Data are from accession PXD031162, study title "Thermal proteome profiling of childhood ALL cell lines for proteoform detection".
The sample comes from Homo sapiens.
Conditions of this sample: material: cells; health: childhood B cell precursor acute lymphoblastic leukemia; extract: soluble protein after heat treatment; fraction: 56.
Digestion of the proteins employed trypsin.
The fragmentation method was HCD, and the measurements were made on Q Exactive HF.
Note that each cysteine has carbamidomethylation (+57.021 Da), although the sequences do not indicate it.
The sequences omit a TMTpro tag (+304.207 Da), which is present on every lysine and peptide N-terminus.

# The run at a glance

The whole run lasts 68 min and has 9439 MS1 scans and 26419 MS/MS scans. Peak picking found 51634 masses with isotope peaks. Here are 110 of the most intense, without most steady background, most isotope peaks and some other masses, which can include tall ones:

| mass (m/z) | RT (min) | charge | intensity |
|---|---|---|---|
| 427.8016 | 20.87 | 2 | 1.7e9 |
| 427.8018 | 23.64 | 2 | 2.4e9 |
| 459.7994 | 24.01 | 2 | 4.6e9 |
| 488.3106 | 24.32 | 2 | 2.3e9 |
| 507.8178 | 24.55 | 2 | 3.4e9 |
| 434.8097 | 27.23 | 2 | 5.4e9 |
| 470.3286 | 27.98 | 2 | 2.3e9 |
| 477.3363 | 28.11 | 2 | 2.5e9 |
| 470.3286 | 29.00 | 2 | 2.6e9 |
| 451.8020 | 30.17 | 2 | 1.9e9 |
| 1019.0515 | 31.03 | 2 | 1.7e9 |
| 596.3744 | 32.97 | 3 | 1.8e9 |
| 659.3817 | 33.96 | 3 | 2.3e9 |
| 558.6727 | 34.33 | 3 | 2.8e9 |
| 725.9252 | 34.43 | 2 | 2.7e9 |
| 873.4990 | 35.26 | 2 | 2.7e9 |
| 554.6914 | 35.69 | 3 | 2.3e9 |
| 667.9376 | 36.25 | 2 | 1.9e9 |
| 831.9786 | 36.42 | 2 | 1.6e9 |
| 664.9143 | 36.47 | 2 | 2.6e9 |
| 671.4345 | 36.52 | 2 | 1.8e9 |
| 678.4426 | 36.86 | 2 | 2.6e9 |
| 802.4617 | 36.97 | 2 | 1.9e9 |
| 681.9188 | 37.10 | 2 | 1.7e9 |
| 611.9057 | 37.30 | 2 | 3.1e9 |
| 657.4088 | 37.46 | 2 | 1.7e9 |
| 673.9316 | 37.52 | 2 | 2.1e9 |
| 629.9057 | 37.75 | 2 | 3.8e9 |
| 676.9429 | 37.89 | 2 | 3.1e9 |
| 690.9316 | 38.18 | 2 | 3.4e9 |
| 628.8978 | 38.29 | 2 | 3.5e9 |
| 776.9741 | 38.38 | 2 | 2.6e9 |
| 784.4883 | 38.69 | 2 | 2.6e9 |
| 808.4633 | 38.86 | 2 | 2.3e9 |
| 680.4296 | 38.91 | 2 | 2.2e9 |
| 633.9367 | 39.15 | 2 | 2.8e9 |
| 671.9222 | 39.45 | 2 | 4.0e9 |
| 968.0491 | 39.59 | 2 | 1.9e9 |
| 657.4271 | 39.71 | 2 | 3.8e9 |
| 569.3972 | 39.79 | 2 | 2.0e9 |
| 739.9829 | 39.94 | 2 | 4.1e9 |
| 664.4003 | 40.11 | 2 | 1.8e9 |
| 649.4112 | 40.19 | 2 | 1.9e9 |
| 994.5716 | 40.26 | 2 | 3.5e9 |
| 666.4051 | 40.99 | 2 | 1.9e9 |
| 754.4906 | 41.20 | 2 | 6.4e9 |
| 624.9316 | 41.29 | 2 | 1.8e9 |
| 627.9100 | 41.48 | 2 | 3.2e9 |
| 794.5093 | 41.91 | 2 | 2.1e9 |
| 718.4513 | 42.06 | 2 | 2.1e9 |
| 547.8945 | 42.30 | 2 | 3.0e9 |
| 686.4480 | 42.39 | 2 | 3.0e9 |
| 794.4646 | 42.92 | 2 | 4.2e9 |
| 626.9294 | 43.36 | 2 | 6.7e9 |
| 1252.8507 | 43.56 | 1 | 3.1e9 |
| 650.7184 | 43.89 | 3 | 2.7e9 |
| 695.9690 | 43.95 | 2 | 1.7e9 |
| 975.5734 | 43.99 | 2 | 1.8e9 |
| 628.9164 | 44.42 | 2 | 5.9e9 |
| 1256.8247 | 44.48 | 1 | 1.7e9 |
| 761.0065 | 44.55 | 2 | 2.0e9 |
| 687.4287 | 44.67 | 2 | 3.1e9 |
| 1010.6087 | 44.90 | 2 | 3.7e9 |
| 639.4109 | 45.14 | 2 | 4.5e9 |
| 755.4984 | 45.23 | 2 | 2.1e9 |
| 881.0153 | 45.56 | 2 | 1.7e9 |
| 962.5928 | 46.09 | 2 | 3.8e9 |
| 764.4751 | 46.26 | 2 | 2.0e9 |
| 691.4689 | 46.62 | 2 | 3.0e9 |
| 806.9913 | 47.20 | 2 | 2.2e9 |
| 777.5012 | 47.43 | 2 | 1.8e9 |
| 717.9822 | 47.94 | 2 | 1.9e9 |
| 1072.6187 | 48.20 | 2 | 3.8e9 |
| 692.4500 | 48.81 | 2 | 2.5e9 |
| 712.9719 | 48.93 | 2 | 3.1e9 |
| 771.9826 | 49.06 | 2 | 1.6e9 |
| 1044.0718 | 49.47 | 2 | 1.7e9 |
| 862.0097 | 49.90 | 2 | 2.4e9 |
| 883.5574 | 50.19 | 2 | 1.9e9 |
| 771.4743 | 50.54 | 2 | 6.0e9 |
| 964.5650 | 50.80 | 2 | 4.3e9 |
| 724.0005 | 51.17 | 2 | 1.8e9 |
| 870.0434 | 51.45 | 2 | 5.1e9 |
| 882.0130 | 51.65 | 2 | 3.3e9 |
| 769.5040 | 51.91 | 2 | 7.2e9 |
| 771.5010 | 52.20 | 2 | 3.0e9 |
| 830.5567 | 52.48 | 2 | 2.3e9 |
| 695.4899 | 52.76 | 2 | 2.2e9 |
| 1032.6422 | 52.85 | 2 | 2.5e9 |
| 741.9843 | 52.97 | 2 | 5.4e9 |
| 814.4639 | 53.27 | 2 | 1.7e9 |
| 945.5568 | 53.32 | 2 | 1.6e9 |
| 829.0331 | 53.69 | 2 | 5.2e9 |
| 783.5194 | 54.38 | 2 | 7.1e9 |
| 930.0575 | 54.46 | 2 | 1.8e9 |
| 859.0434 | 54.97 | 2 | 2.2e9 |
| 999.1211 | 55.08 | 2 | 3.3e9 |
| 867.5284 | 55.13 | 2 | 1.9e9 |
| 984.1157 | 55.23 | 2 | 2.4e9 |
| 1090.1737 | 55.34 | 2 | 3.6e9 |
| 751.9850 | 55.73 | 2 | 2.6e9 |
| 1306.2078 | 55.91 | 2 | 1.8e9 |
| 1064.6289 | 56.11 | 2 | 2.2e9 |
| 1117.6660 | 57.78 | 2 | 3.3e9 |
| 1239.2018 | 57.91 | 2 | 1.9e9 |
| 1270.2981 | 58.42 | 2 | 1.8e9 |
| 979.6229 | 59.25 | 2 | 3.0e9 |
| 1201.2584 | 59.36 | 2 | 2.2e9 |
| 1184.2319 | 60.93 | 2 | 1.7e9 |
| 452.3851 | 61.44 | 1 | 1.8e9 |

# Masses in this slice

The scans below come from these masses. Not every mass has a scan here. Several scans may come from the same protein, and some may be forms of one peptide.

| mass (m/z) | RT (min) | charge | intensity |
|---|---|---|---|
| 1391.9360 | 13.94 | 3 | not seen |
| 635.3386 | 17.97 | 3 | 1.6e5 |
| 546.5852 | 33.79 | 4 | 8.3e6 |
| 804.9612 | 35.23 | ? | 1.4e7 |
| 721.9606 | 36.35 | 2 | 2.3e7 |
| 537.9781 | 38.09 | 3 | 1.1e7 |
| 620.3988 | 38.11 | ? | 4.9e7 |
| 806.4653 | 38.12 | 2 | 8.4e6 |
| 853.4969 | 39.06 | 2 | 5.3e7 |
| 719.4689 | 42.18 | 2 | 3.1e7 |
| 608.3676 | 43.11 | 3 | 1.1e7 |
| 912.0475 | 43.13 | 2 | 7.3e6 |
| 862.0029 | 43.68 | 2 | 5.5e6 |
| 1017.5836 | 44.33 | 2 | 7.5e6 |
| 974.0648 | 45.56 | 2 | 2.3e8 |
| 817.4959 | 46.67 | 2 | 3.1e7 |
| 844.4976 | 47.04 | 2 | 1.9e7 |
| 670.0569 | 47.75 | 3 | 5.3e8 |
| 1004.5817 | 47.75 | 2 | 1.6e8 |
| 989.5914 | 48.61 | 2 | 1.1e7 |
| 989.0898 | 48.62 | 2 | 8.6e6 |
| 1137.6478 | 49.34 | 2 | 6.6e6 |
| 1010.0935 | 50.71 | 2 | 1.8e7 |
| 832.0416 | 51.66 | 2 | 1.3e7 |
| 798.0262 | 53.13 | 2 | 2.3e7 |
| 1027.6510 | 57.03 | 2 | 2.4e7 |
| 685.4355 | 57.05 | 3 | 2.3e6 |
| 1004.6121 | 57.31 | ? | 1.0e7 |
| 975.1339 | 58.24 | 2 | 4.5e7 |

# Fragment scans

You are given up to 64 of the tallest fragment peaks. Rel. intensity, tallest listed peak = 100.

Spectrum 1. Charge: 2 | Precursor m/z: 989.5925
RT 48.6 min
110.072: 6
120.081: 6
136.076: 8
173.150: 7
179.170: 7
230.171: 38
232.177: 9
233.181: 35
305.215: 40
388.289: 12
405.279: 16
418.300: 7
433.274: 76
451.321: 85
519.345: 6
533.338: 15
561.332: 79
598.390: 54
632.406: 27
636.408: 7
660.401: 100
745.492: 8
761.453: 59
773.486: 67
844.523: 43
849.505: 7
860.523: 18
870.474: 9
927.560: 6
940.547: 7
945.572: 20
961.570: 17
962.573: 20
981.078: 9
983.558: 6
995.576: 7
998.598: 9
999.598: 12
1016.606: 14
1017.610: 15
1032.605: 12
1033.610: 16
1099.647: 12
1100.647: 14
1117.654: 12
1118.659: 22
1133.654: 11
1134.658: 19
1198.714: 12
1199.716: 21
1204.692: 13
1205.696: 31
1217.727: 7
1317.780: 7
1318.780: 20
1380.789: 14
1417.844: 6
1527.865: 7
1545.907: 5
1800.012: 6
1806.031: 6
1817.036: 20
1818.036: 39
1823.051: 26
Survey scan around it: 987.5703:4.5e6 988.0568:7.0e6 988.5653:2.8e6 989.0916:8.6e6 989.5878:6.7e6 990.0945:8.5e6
Identified fragments:
120.08,F immonium
136.08,Y immonium
305.22,whole tag
405.28,a1
433.27,b1
451.32,y1
533.34,a2
561.33,b2
598.39,y2
632.41,a3
660.40,b3
745.49,a4
761.45,y3
773.49,b4
844.52,b5
860.52,y4
927.56,b6-H2O
945.57,b6
961.57,y5
962.57,y5 isotope
998.60,b7-H2O
999.60,b7-H2O isotope
1016.61,b7
1017.61,b7 isotope
1032.61,y6
1033.61,y6 isotope
1099.65,b8-H2O
1100.65,b8-H2O isotope
1117.65,b8
1118.66,b8 isotope
1133.65,y7
1134.66,y7 isotope
1198.71,b9-H2O
1199.72,b9-H2O isotope
1204.69,y8
1205.70,y8 isotope
1317.78,y9
1318.78,y9 isotope
1527.87,y11-NH3
Peptide candidates:
  QQVIATATVYFK selected as M+1, confident, 99%
Protein: Cyclin-C (CCNC, P24863)

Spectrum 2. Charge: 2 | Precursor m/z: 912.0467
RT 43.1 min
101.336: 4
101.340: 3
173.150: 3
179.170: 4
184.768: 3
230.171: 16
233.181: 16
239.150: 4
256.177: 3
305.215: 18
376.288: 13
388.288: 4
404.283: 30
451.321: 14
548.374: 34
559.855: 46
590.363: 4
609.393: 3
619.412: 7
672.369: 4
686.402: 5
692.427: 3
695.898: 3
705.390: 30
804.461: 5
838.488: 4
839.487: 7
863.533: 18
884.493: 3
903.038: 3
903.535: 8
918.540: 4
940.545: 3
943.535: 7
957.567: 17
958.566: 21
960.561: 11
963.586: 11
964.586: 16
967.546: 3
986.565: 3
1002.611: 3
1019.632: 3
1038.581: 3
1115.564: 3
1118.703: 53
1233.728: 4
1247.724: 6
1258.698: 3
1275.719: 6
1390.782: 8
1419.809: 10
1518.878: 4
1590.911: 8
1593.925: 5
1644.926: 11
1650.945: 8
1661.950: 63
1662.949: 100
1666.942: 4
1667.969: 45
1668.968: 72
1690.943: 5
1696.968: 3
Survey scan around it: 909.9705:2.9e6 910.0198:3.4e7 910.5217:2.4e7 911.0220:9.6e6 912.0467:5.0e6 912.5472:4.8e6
Identified fragments:
305.22,whole tag
376.29,a1
404.28,b1
451.32,y1
548.37,y2
559.86,y7²⁺
590.36,b2
619.41,y3
705.39,b3
804.46,b4
863.53,y5
903.04,prec-H2O²⁺
903.54,prec-NH3²⁺
943.54,b5-NH3
960.56,b5
1002.61,y6-NH3
1019.63,y6
1118.70,y7
1233.73,y8
1247.72,a8
1258.70,b8-NH3
1275.72,b8
1419.81,y9
Peptide candidates:
  VWDVRPFAPK, confident, 99%
Protein: U5 small nuclear ribonucleoprotein 40 kDa protein (SNRNP40, Q96DI7)

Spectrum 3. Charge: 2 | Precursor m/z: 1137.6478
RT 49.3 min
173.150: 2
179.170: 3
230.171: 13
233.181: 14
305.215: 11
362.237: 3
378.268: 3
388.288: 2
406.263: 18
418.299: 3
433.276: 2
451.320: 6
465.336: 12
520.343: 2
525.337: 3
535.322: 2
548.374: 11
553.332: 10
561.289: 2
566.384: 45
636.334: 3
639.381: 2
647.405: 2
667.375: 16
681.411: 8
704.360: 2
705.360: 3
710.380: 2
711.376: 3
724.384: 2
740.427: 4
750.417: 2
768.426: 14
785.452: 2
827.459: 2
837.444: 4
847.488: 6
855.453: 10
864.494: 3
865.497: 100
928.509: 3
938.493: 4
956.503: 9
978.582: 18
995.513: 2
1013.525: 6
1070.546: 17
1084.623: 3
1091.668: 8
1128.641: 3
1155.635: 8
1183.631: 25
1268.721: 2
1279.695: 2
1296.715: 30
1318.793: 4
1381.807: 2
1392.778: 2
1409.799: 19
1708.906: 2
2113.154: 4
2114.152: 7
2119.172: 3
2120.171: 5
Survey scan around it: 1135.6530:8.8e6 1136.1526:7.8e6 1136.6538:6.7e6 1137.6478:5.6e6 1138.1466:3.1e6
Identified fragments: none made
Peptide candidates: unknown

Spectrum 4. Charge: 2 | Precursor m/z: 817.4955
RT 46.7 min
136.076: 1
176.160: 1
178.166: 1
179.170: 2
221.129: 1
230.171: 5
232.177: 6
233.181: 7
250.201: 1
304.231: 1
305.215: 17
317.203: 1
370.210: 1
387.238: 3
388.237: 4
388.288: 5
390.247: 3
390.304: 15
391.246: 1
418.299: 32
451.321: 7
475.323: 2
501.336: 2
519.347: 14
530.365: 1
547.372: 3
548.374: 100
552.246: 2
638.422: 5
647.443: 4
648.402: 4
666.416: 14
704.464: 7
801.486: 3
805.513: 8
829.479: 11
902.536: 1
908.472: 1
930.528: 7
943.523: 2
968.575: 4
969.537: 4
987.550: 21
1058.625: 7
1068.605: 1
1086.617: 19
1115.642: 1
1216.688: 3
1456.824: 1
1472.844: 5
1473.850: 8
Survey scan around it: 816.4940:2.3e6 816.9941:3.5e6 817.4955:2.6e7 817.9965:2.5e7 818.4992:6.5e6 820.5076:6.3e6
Identified fragments:
136.08,Y immonium
305.22,whole tag
390.30,a1
418.30,b1
451.32,y1
501.34,b2-H2O
519.35,b2
530.37,y2-H2O
548.37,y2
638.42,a3
647.44,y3
648.40,b3-H2O
666.42,b3
704.46,y4
801.49,a4
805.51,y5
829.48,b4
902.54,a5
930.53,b5
968.58,y6
969.54,b6-H2O
987.55,b6
1058.63,a7
1068.61,b7-H2O
1086.62,b7
1115.64,y7
1216.69,y8
Peptide candidates:
  ITFYTGVPK, confident, 99%
Protein: Coagulation factor XIII A chain (F13A1, P00488)

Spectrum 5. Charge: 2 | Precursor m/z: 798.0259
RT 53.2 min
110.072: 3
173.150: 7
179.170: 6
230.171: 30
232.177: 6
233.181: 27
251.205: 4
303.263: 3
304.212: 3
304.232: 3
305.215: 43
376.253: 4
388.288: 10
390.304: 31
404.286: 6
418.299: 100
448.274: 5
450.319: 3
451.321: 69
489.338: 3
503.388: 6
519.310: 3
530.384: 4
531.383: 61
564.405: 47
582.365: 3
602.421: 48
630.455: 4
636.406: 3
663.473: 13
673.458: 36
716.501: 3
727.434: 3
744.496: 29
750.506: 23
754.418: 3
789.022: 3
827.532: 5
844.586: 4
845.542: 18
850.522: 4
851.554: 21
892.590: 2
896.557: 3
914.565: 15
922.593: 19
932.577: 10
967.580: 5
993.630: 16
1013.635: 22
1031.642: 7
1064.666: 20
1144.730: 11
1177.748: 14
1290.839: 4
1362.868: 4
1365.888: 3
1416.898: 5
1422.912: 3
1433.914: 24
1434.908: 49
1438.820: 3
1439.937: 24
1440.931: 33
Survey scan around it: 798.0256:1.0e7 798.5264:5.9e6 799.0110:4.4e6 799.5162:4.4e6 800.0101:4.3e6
Identified fragments:
305.22,whole tag
390.30,a1
418.30,b1
451.32,y1
503.39,a2
531.38,b2
564.41,y2
602.42,b3
663.47,y3
673.46,b4
716.50,a5
744.50,b5
750.51,y4
789.02,prec-H2O²⁺
827.53,b6-H2O
845.54,b6
851.55,y5
914.57,b7-H2O
922.59,y6
932.58,b7
993.63,y7
1013.64,b8-H2O
1031.64,b8
1064.67,y8
1144.73,b9
1177.75,y9
Peptide candidates:
  LIAAATSVLK, confident, 99%
Protein: Cyclin-C (CCNC, P24863)

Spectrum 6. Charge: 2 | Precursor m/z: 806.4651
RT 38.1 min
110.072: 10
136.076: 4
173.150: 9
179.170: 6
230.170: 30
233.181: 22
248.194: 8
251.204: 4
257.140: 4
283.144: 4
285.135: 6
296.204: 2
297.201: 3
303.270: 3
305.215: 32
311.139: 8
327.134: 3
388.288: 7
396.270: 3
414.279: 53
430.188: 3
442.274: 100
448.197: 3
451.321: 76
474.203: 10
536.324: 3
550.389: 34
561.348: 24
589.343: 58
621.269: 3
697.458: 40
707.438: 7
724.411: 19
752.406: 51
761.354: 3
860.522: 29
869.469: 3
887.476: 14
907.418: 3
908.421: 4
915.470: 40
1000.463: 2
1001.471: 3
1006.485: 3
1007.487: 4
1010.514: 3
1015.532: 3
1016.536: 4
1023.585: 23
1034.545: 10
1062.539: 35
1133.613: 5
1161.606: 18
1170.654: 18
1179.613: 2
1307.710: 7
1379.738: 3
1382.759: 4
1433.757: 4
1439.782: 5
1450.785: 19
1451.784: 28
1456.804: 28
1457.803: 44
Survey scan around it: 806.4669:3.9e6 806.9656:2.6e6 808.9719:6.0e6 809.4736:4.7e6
Identified fragments:
110.07,H immonium
136.08,Y immonium
283.14,FY-CO internal
305.22,whole tag
311.14,FY internal
327.13,YY internal
414.28,a1
442.27,b1
451.32,y1
474.20,FYY internal
550.39,y2
561.35,a2
589.34,b2
621.27,FYYF internal
697.46,y3
724.41,a3
752.41,b3
860.52,y4
887.48,a4
915.47,b4
1023.59,y5
1034.55,a5
1062.54,b5
1133.61,a6
1161.61,b6
1170.65,y6
Peptide candidates:
  HFYYFVK, confident, 99%
Protein: MOB kinase activator 3A (MOB3A, Q96BX8)

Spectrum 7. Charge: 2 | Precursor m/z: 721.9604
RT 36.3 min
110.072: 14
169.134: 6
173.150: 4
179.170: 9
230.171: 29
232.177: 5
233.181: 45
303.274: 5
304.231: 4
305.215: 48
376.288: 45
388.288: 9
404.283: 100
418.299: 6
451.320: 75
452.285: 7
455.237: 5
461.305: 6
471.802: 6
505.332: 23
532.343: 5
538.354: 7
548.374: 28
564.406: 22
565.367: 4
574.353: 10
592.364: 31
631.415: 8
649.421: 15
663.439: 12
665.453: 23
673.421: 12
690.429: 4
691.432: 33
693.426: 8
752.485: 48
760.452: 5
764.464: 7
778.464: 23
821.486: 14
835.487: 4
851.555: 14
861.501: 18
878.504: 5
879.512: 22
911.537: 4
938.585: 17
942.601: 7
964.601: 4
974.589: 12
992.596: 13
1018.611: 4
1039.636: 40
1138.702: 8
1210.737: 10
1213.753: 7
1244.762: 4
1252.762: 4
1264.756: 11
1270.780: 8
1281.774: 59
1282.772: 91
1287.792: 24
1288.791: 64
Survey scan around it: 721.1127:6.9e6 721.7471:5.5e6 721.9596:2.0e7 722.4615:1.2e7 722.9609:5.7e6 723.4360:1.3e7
Identified fragments:
305.22,whole tag
376.29,a1
404.28,b1
451.32,y1
505.33,b2
564.41,y2
574.35,b3-H2O
592.36,b3
663.44,a4
665.45,y3
673.42,b4-H2O
691.43,b4
752.49,y4
760.45,b5-H2O
778.46,b5
851.56,y5
861.50,b6-H2O
879.51,b6
938.59,y6
964.60,a7
974.59,b7-H2O
992.60,b7
1039.64,y7
Peptide candidates:
  VTSVSTLK, confident, 99%
Protein: Heat shock factor protein 1 (HSF1, Q00613)

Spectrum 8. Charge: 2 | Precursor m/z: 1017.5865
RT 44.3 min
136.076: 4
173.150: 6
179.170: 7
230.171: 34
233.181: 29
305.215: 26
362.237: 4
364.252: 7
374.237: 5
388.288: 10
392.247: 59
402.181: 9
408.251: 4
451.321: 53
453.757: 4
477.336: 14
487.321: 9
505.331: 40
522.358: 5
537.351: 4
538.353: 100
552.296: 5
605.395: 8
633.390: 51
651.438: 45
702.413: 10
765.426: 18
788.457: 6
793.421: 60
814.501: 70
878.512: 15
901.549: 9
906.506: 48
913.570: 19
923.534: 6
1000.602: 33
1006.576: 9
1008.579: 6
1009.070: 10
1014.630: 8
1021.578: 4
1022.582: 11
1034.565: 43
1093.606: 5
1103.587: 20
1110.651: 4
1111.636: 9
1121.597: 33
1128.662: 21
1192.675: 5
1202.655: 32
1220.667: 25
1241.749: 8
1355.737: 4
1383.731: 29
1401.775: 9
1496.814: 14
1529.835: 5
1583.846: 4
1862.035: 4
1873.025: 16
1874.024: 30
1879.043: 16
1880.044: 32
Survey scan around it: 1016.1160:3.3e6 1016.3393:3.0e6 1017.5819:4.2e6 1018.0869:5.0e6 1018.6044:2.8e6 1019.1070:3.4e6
Identified fragments:
136.08,Y immonium
305.22,whole tag
364.25,a1
392.25,b1
402.18,IQC internal
451.32,y1
477.34,a2
487.32,b2-H2O
505.33,b2
538.35,y2
605.40,a3
633.39,b3
651.44,y3
765.43,y10²⁺
793.42,b4
814.50,y4
878.51,a5
906.51,b5
913.57,y5
1000.60,y6
1006.58,a6
1008.58,prec-H2O²⁺
1009.07,prec-NH3²⁺
1034.57,b6
1093.61,a7
1103.59,b7-H2O
1110.65,y7-H2O
1111.64,y7-NH3
1121.60,b7
1128.66,y7
1192.68,a8
1202.66,b8-H2O
1220.67,b8
1241.75,y8
1355.74,a9
1383.73,b9
1401.78,y9
1496.81,b10
1529.84,y10
1583.85,b11
Peptide candidates:
  SIQCIQSVYISK, confident, 99%
Protein: X-ray repair cross-complementing protein 6 (XRCC6, P12956)

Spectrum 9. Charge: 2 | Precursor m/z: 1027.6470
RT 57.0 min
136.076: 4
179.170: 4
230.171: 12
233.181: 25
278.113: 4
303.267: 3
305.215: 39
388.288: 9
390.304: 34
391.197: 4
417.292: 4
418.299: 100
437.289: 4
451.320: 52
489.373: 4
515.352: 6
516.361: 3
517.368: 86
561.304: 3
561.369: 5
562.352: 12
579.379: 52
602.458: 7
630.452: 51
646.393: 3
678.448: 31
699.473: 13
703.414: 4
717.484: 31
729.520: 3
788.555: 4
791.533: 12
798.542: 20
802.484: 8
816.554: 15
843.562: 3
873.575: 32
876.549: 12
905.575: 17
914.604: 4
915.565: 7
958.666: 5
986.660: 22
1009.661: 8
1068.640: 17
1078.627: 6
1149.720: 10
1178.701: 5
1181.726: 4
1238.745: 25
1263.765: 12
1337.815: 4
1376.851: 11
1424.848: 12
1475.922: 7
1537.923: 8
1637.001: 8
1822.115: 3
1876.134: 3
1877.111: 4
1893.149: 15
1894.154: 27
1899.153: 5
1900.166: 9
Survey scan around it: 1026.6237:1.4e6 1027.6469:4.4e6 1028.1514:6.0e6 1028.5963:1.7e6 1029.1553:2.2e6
Identified fragments:
136.08,Y immonium
278.11,YN internal
305.22,whole tag
390.30,a1
391.20,IYN internal
418.30,b1
451.32,y1
489.37,a2
517.37,b2
561.37,y2-H2O
562.35,y2-NH3
579.38,y2
602.46,a3
630.45,b3
678.45,y3
699.47,b4-H2O
717.48,b4
788.56,a5
791.53,y4
798.54,b5-H2O
816.55,b5
873.58,b6
905.58,y5
958.67,a7
986.66,b7
1068.64,y6
1149.72,b8
1181.73,y7
1238.75,y8
1263.77,b9
1337.82,y9
1376.85,b10
1424.85,y10
1475.92,b11
1537.92,y11
1637.00,y12
Peptide candidates:
  IVISVGIYNLVQK, confident, 99%
Protein: X-ray repair cross-complementing protein 6 (XRCC6, P12956)

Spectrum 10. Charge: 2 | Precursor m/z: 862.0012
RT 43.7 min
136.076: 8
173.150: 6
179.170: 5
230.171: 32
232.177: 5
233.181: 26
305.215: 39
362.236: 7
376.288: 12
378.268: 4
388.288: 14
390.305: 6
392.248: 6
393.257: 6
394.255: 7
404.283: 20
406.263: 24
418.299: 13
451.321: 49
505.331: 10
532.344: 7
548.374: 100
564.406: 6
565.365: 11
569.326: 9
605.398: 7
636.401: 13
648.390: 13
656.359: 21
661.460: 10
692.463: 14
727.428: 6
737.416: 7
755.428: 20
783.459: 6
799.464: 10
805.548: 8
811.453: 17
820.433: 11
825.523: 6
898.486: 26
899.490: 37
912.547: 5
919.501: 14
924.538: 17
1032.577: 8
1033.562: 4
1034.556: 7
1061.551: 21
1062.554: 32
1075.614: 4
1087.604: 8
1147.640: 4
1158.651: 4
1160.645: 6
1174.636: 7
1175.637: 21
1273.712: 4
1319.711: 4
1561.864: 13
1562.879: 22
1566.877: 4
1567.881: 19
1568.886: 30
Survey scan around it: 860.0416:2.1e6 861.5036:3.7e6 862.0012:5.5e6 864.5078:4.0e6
Identified fragments:
136.08,Y immonium
305.22,whole tag
376.29,a1
404.28,b1
451.32,y1
505.33,b2
565.37,y2
636.40,y3
648.39,b3
783.46,a4
799.46,y4
811.45,b4
912.55,y5
924.54,b5
1075.61,y6
1087.60,b6
1319.71,y8
Peptide candidates:
  VTE(me)YLYANK, fairly confident, 90%
Protein: NAD-dependent malic enzyme, mitochondrial (ME2, P23368)

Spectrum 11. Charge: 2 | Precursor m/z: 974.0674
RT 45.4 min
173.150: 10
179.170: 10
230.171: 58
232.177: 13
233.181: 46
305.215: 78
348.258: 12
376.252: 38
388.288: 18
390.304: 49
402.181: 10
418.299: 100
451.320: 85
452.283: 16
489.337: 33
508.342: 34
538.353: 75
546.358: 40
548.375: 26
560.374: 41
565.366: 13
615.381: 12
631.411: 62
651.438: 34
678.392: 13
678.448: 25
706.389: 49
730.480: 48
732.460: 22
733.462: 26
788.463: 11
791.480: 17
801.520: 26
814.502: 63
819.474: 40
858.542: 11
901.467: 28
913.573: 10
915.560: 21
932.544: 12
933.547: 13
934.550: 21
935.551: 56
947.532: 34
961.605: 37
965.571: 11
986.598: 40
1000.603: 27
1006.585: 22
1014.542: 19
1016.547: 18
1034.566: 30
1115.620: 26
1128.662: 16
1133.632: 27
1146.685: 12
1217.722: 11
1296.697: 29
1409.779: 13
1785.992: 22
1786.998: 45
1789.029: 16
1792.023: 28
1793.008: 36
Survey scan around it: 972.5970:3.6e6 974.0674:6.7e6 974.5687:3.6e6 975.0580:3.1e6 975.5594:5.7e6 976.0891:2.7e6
Against scan 8, this peptide measures about 87.04 Da lighter. The peaks in common include that scan's y1, y2, y3, y4, y5, y6 and y7. Shifted by that mass: that scan's b2 to 418.30 (b1 here), b3 to 546.36 (b2 here), b4 to 706.39 (b3 here), b5 to 819.47 (b4 here), b6 to 947.53 (b5 here).
Identified fragments:
305.22,whole tag
390.30,a1
402.18,QCI internal
418.30,b1
451.32,y1
538.35,y2
546.36,b2
651.44,y3
678.39,a3
706.39,b3
791.48,a4
814.50,y4
819.47,b4
913.57,y5
947.53,b5
1000.60,y6
1016.55,b6-H2O
1034.57,b6
1115.62,b7-H2O
1128.66,y7
1133.63,b7
1296.70,b8
1409.78,b9
Peptide candidates:
  IQCIQSVYISK, confident, 99%
Protein: X-ray repair cross-complementing protein 6 (XRCC6, P12956)

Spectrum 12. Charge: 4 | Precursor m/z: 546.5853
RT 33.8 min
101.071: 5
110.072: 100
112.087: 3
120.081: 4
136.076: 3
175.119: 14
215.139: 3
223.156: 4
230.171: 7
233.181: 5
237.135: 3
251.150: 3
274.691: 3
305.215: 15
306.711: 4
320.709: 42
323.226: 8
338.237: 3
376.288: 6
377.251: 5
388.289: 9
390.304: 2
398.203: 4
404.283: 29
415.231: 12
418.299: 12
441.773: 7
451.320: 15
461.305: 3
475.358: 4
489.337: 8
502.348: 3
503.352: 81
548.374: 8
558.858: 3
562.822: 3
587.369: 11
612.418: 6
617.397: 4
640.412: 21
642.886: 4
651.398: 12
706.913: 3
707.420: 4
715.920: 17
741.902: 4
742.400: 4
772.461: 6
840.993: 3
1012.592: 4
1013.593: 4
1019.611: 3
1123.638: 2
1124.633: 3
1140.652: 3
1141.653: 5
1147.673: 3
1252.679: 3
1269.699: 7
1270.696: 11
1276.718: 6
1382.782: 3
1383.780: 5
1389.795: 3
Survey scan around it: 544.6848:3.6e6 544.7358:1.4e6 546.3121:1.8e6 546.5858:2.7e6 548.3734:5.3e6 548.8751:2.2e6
Identified fragments:
101.07,Q immonium
110.07,H immonium
112.09,R-NH3 immonium
175.12,y1
223.16,HI-CO internal
237.14,VH internal
251.15,HI internal
305.22,whole tag
320.71,b3²⁺
376.29,a1
377.25,b4²⁺
398.20,y3-NH3
404.28,b1
415.23,y3
441.77,b5²⁺
475.36,a2
503.35,b2
558.86,y7²⁺
562.82,b8²⁺
587.37,y8²⁺
612.42,a3
640.41,b3
642.89,y9-NH3²⁺
651.40,y9²⁺
706.91,y10-H2O²⁺
707.42,y10-H2O²⁺ isotope
715.92,y10²⁺
772.46,y11²⁺
840.99,y12²⁺
1124.63,b8
Peptide candidates:
  VVHIEQGGLVKPE(me)R, fairly confident, 90%
Protein: Heat shock factor protein 1 (HSF1, Q00613)

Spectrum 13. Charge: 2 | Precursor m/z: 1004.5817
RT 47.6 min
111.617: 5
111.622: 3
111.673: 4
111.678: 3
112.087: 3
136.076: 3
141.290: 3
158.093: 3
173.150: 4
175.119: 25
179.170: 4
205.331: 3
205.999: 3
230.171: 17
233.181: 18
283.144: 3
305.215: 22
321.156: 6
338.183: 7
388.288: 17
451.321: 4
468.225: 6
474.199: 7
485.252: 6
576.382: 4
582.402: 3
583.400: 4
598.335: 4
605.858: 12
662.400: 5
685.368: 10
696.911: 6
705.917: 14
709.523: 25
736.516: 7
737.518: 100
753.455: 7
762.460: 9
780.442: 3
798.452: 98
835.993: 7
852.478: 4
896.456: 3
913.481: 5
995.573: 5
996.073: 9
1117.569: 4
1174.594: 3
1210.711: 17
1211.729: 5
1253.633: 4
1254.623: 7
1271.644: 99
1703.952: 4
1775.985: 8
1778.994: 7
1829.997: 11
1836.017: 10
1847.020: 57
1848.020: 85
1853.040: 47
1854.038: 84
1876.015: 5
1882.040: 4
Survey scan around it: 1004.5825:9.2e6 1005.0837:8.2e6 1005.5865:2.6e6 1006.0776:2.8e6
Identified fragments:
112.09,R-NH3 immonium
136.08,Y immonium
158.09,y1-NH3
175.12,y1
305.22,whole tag
321.16,y2-NH3
338.18,y2
468.23,y3-NH3
474.20,PGGFD internal
485.25,y3
598.34,y4
605.86,b6²⁺
662.40,b7²⁺
685.37,y5
696.91,b8-H2O²⁺
705.92,b8²⁺
709.52,a1
737.52,b1
753.46,b9-H2O²⁺
762.46,b9²⁺
780.44,y6-H2O
798.45,y6
835.99,b10²⁺
896.46,y7-NH3
913.48,y7
995.57,prec-H2O²⁺
996.07,prec-NH3²⁺
1117.57,y9
1174.59,y10
1210.71,b6
1253.63,y11-H2O
1254.62,y11-NH3
1271.64,y11
Peptide candidates:
  KPGGFDISLFYR, confident, 99%
Protein: X-ray repair cross-complementing protein 6 (XRCC6, P12956)

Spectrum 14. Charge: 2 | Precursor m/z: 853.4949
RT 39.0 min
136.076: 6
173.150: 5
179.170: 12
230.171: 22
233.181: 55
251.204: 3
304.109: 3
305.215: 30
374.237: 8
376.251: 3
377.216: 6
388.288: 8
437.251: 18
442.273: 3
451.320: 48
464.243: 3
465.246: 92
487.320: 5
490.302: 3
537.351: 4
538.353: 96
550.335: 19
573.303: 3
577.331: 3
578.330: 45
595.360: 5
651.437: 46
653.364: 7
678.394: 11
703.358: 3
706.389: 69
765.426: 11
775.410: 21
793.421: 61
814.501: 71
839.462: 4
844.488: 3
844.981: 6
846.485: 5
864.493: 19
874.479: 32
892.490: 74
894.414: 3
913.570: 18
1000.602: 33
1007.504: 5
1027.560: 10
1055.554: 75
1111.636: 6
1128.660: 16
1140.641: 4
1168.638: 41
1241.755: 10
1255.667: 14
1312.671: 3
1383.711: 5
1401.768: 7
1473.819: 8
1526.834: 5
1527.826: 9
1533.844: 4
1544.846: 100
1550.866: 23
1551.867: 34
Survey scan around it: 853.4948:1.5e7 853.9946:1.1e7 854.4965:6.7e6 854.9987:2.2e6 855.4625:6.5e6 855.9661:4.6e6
Compared with scan 11, this peptide measures about 241.14 Da lighter. Shared peaks include scan 11's y1, y2, y3, y4, y5, y6 and y7. Shifted by that mass: scan 11's b3 to 465.25 (b1 here), b4 to 578.33 (b2 here), b5 to 706.39 (b3 here), b6 to 793.42 (b4 here), b7 to 892.49 (b5 here).
Identified fragments:
136.08,Y immonium
305.22,whole tag
437.25,a1
451.32,y1
465.25,b1
538.35,y2
550.34,a2
578.33,b2
651.44,y3
678.39,a3
706.39,b3
765.43,a4
775.41,b4-H2O
793.42,b4
814.50,y4
844.49,prec-H2O²⁺
844.98,prec-NH3²⁺
864.49,a5
874.48,b5-H2O
892.49,b5
913.57,y5
1000.60,y6
1027.56,a6
1055.55,b6
1111.64,y7-NH3
1128.66,y7
1140.64,a7
1168.64,b7
1241.76,y8
1255.67,b8
Peptide candidates:
  CIQSVYISK, confident, 99%
Protein: X-ray repair cross-complementing protein 6 (XRCC6, P12956)

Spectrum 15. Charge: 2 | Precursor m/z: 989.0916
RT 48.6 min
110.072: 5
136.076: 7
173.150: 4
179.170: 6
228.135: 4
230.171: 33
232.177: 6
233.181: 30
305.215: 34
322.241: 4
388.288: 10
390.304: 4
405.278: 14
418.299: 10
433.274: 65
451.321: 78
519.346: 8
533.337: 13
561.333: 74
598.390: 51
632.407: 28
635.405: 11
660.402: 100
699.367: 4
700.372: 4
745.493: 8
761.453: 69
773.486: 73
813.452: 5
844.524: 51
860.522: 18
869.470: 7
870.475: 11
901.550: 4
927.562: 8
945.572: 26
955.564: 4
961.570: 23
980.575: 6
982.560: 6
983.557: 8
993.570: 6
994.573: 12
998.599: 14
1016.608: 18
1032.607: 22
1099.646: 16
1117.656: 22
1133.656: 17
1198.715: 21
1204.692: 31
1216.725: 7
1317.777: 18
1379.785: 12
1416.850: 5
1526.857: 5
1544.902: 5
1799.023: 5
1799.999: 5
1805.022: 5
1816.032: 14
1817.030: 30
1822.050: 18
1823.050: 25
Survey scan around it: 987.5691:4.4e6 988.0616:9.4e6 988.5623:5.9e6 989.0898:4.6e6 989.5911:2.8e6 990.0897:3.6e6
Identified fragments:
136.08,Y immonium
228.14,QV internal
305.22,whole tag
405.28,a1
433.27,b1
451.32,y1
533.34,a2
561.33,b2
598.39,y2
632.41,a3
660.40,b3
745.49,a4
761.45,y3
773.49,b4
844.52,b5
860.52,y4
927.56,b6-H2O
945.57,b6
961.57,y5
980.58,prec-NH3²⁺
998.60,b7-H2O
1016.61,b7
1032.61,y6
1099.65,b8-H2O
1117.66,b8
1133.66,y7
1198.72,b9-H2O
1204.69,y8
1216.73,b9
1317.78,y9
1379.79,b10
1416.85,y10
1526.86,b11
1544.90,y11
Peptide candidates:
  QQVIATATVYFK, confident, 99%
Protein: Cyclin-C (CCNC, P24863)
Probably mixed in: GSSYLGIPFNPSK [z=2] - y3 635.41, b4 699.37, b6 869.47, b7 982.56, y6 993.57

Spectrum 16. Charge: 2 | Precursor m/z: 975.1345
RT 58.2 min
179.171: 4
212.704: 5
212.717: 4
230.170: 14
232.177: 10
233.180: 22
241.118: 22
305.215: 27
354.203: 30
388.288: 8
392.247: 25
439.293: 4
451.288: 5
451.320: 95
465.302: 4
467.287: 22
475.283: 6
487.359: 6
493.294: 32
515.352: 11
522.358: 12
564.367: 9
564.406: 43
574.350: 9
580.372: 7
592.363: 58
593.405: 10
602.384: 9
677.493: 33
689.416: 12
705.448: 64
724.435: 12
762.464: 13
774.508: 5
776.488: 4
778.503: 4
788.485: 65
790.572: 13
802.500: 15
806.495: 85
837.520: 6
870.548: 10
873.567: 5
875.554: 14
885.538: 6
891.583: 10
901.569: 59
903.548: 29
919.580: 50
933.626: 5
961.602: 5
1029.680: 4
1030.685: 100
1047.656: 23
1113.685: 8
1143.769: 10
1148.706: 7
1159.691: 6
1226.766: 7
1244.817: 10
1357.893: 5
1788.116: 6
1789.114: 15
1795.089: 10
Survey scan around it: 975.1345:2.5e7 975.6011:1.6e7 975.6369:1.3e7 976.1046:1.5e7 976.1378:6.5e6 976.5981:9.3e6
Identified fragments:
241.12,PE(me) internal
305.22,whole tag
354.20,IPE(me) internal
392.25,b1
451.32,y1
465.30,a2
467.29,IPE(me)I internal
475.28,b2-H2O
493.29,b2
564.37,a3
564.41,y2
574.35,b3-H2O
580.37,PE(me)III internal
592.36,b3
677.49,y3
705.45,b4
778.50,a5
788.49,b5-H2O
790.57,y4
806.50,b5
891.58,a6
901.57,b6-H2O
919.58,b6
933.63,y5
1030.69,y6
1143.77,y7
1159.69,b8
1244.82,y8
1357.89,y9
Peptide candidates:
  STVLTIPE(me)IIIK, fairly confident, 90%
Protein: Coagulation factor XIII A chain (F13A1, P00488)

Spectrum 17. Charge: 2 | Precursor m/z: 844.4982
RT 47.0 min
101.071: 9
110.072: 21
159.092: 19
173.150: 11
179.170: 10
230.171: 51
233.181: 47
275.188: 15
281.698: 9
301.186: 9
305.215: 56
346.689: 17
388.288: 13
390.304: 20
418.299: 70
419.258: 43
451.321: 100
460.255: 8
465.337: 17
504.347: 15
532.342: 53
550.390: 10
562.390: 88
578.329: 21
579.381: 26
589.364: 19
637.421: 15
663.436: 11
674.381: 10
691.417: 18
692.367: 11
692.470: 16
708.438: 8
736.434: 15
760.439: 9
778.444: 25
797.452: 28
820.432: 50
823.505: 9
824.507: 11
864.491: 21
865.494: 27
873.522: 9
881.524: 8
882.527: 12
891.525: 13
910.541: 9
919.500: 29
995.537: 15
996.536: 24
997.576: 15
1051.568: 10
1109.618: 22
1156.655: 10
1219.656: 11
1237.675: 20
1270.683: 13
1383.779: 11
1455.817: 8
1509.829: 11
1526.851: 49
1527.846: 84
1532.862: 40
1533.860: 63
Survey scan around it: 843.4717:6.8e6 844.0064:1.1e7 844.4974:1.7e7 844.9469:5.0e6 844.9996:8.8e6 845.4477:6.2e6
Identified fragments:
305.22,whole tag
390.30,a1
418.30,b1
451.32,y1
550.39,y2
578.33,b2
637.42,y3
691.42,b3
760.44,b4-H2O
778.44,b4
797.45,y4
873.52,b5-H2O
891.53,b5
910.54,y5
997.58,y6
1051.57,b6
1219.66,b8-H2O
1237.68,b8
1270.68,y8
Peptide candidates:
  LCLSICSVK, fairly confident, 90%
Protein: Phosphatidylinositol 4,5-bisphosphate 3-kinase catalytic subunit alpha isoform (PIK3CA, P42336)

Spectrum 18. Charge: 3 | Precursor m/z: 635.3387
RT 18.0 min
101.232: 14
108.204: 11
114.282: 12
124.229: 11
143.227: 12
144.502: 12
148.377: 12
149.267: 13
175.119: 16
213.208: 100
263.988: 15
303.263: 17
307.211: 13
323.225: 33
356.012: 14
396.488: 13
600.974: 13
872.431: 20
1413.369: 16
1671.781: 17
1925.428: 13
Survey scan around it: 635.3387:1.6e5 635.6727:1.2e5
Identified fragments: none made
Peptide candidates: no reliable match

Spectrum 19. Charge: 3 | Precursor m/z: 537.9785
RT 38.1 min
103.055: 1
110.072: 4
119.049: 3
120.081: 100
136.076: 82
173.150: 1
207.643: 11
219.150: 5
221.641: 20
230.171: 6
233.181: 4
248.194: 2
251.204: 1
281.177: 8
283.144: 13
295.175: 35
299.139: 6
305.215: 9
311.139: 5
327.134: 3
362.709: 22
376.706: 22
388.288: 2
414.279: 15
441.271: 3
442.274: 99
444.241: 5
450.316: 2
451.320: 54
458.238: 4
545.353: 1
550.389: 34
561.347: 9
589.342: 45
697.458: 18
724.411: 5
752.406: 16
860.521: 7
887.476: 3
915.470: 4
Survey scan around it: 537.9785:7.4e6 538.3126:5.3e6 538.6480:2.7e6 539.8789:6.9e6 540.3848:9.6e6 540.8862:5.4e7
Same neutral mass as scan 6, in a different charge state and at about the same time. Shared peaks include scan 6's b1, b2, b3, b4, y1, y2, y3 and y4.
Identified fragments:
110.07,H immonium
120.08,F immonium
136.08,Y immonium
221.64,b1²⁺
283.14,FY-CO internal
295.18,b2²⁺
299.14,YY-CO internal
305.22,whole tag
311.14,FY internal
327.13,YY internal
376.71,b3²⁺
414.28,a1
442.27,b1
451.32,y1
458.24,b4²⁺
550.39,y2
561.35,a2
589.34,b2
697.46,y3
724.41,a3
752.41,b3
860.52,y4
887.48,a4
915.47,b4
Peptide candidates:
  HFYYFVK, confident, 99%
Protein: MOB kinase activator 3A (MOB3A, Q96BX8)

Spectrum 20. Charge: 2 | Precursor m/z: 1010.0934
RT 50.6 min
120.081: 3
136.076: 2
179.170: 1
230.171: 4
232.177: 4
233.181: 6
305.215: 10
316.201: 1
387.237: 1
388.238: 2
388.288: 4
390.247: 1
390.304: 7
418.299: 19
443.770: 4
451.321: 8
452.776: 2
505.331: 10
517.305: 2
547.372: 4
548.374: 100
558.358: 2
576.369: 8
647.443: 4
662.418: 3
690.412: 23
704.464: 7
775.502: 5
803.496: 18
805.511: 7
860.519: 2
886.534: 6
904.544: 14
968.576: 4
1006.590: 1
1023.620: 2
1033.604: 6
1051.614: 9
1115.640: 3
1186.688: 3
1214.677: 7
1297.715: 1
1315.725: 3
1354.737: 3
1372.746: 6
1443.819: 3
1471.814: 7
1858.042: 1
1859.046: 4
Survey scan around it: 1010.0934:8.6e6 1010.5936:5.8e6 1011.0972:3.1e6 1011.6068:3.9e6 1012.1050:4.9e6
Against scan 4, the neutral mass is about 385.20 Da heavier. Shared peaks include scan 4's b1, y1, y2, y3, y4, y5, y6 and y7. Shifted by that mass: that scan's b2 to 904.54 (b6 here), b3 to 1051.61 (b7 here), b4 to 1214.68 (b8 here), b5 to 1315.73 (b9 here), b6 to 1372.75 (b10 here).
Identified fragments:
120.08,F immonium
136.08,Y immonium
305.22,whole tag
390.30,a1
418.30,b1
451.32,y1
505.33,b2
548.37,y2
558.36,b3-H2O
576.37,b3
647.44,y3
662.42,a4
690.41,b4
704.46,y4
775.50,a5
803.50,b5
805.51,y5
886.53,b6-H2O
904.54,b6
968.58,y6
1023.62,a7
1033.60,b7-H2O
1051.61,b7
1115.64,y7
1186.69,a8
1214.68,b8
1297.72,b9-H2O
1315.73,b9
1354.74,b10-H2O
1372.75,b10
1443.82,y10
1471.81,b11
Peptide candidates:
  LSANITFYTGVPK, confident, 99%
Protein: Coagulation factor XIII A chain (F13A1, P00488)

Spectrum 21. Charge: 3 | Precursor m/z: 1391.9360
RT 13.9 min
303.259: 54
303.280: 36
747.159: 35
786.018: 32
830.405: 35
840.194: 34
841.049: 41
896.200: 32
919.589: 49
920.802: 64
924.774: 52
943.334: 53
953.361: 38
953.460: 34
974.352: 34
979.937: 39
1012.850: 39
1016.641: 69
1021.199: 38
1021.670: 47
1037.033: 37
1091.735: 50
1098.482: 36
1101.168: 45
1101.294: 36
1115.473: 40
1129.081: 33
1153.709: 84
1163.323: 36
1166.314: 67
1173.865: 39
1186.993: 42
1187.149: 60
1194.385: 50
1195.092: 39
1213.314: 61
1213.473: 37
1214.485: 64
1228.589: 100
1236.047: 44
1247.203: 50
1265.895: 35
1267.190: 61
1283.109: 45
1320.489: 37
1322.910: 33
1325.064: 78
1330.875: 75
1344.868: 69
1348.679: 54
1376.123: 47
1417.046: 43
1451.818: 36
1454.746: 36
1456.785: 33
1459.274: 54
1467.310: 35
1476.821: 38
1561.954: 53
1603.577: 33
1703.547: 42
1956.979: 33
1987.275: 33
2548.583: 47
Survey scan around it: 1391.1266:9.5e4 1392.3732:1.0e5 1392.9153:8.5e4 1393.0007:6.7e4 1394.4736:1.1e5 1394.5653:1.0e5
Identified fragments: none made
Peptide candidates: unassigned

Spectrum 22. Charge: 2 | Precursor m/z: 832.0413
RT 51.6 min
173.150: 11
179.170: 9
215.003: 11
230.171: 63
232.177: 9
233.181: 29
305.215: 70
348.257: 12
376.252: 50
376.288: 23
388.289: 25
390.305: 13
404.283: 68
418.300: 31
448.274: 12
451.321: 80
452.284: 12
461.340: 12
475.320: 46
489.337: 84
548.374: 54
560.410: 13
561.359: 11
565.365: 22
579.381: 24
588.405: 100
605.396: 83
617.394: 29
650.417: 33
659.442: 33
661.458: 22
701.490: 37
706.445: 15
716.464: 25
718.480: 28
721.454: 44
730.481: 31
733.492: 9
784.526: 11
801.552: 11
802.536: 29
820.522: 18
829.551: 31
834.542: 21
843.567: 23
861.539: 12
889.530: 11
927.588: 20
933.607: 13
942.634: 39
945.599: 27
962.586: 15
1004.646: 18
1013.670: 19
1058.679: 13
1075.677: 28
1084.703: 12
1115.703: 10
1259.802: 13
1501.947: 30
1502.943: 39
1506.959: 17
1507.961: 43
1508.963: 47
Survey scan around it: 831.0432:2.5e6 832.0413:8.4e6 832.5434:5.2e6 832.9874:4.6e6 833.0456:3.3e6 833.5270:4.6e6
Identified fragments:
305.22,whole tag
376.29,a1
404.28,b1
451.32,y1
475.32,b2
560.41,a3
579.38,y2
588.41,b3
650.42,y3
659.44,b4
716.46,b5
721.45,y4
801.55,a6
829.55,b6
834.54,y5
942.63,b7
1004.65,y7
1013.67,b8
1075.68,y8
1084.70,b9
1259.80,y10
Peptide candidates:
  VALAGLLAAQK, confident, 99%
Protein: NAD-dependent malic enzyme, mitochondrial (ME2, P23368)

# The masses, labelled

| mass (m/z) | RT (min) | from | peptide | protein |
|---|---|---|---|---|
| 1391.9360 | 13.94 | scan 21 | unlabelled | - |
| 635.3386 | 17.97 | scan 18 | unlabelled | - |
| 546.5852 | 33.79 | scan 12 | VVHIEQGGLVKPE(me)R | HSF1 |
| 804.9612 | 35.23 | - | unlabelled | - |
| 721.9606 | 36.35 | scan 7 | VTSVSTLK | HSF1 |
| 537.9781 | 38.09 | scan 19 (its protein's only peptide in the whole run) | HFYYFVK | MOB3A (rests on one peptide) |
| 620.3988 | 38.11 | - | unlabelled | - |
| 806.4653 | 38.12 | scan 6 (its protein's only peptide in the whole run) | HFYYFVK | MOB3A (rests on one peptide) |
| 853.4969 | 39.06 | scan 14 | CIQSVYISK | XRCC6 |
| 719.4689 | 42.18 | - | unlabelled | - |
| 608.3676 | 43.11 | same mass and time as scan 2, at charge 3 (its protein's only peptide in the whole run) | VWDVRPFAPK | SNRNP40 (rests on one peptide) |
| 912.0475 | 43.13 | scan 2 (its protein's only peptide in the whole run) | VWDVRPFAPK | SNRNP40 (rests on one peptide) |
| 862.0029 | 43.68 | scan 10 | VTE(me)YLYANK | ME2 |
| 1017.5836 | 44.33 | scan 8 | SIQCIQSVYISK | XRCC6 |
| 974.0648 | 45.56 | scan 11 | IQCIQSVYISK | XRCC6 |
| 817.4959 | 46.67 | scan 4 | ITFYTGVPK | F13A1 |
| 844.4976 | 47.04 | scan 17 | LCLSICSVK | PIK3CA |
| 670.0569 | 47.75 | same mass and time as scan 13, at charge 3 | KPGGFDISLFYR | XRCC6 |
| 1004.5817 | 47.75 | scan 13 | KPGGFDISLFYR | XRCC6 |
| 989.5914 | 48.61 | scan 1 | QQVIATATVYFK selected as M+1 | CCNC |
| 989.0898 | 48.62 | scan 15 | QQVIATATVYFK | CCNC |
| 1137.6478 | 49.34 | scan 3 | unlabelled | - |
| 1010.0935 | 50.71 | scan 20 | LSANITFYTGVPK | F13A1 |
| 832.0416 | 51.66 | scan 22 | VALAGLLAAQK | ME2 |
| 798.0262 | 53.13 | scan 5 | LIAAATSVLK | CCNC |
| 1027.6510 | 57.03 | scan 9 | IVISVGIYNLVQK | XRCC6 |
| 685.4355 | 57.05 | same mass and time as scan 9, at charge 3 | IVISVGIYNLVQK | XRCC6 |
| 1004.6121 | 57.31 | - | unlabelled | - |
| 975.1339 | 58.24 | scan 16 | STVLTIPE(me)IIIK | F13A1 |

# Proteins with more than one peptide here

- Scans 1, 5 and 15: 2 peptides of Cyclin-C (CCNC, P24863). These scans cover residues 59-70 and 108-117 of its 283 residues.
- Scans 4, 16 and 20: 3 peptides of Coagulation factor XIII A chain (F13A1, P00488). These scans cover residues 554-566 and 625-636 of its 732 residues.
- Scans 7 and 12: 2 peptides of Heat shock factor protein 1 (HSF1, Q00613). These scans cover residues 81-94 and 119-126 of its 529 residues.
- Scans 8, 9, 11, 13 and 14: 5 peptides of X-ray repair cross-complementing protein 6 (XRCC6, P12956). These scans cover residues 63-74, 207-218 and 267-279 of its 609 residues.
- Scans 10 and 22: 2 peptides of NAD-dependent malic enzyme, mitochondrial (ME2, P23368). These scans cover residues 286-296 and 530-538 of its 584 residues.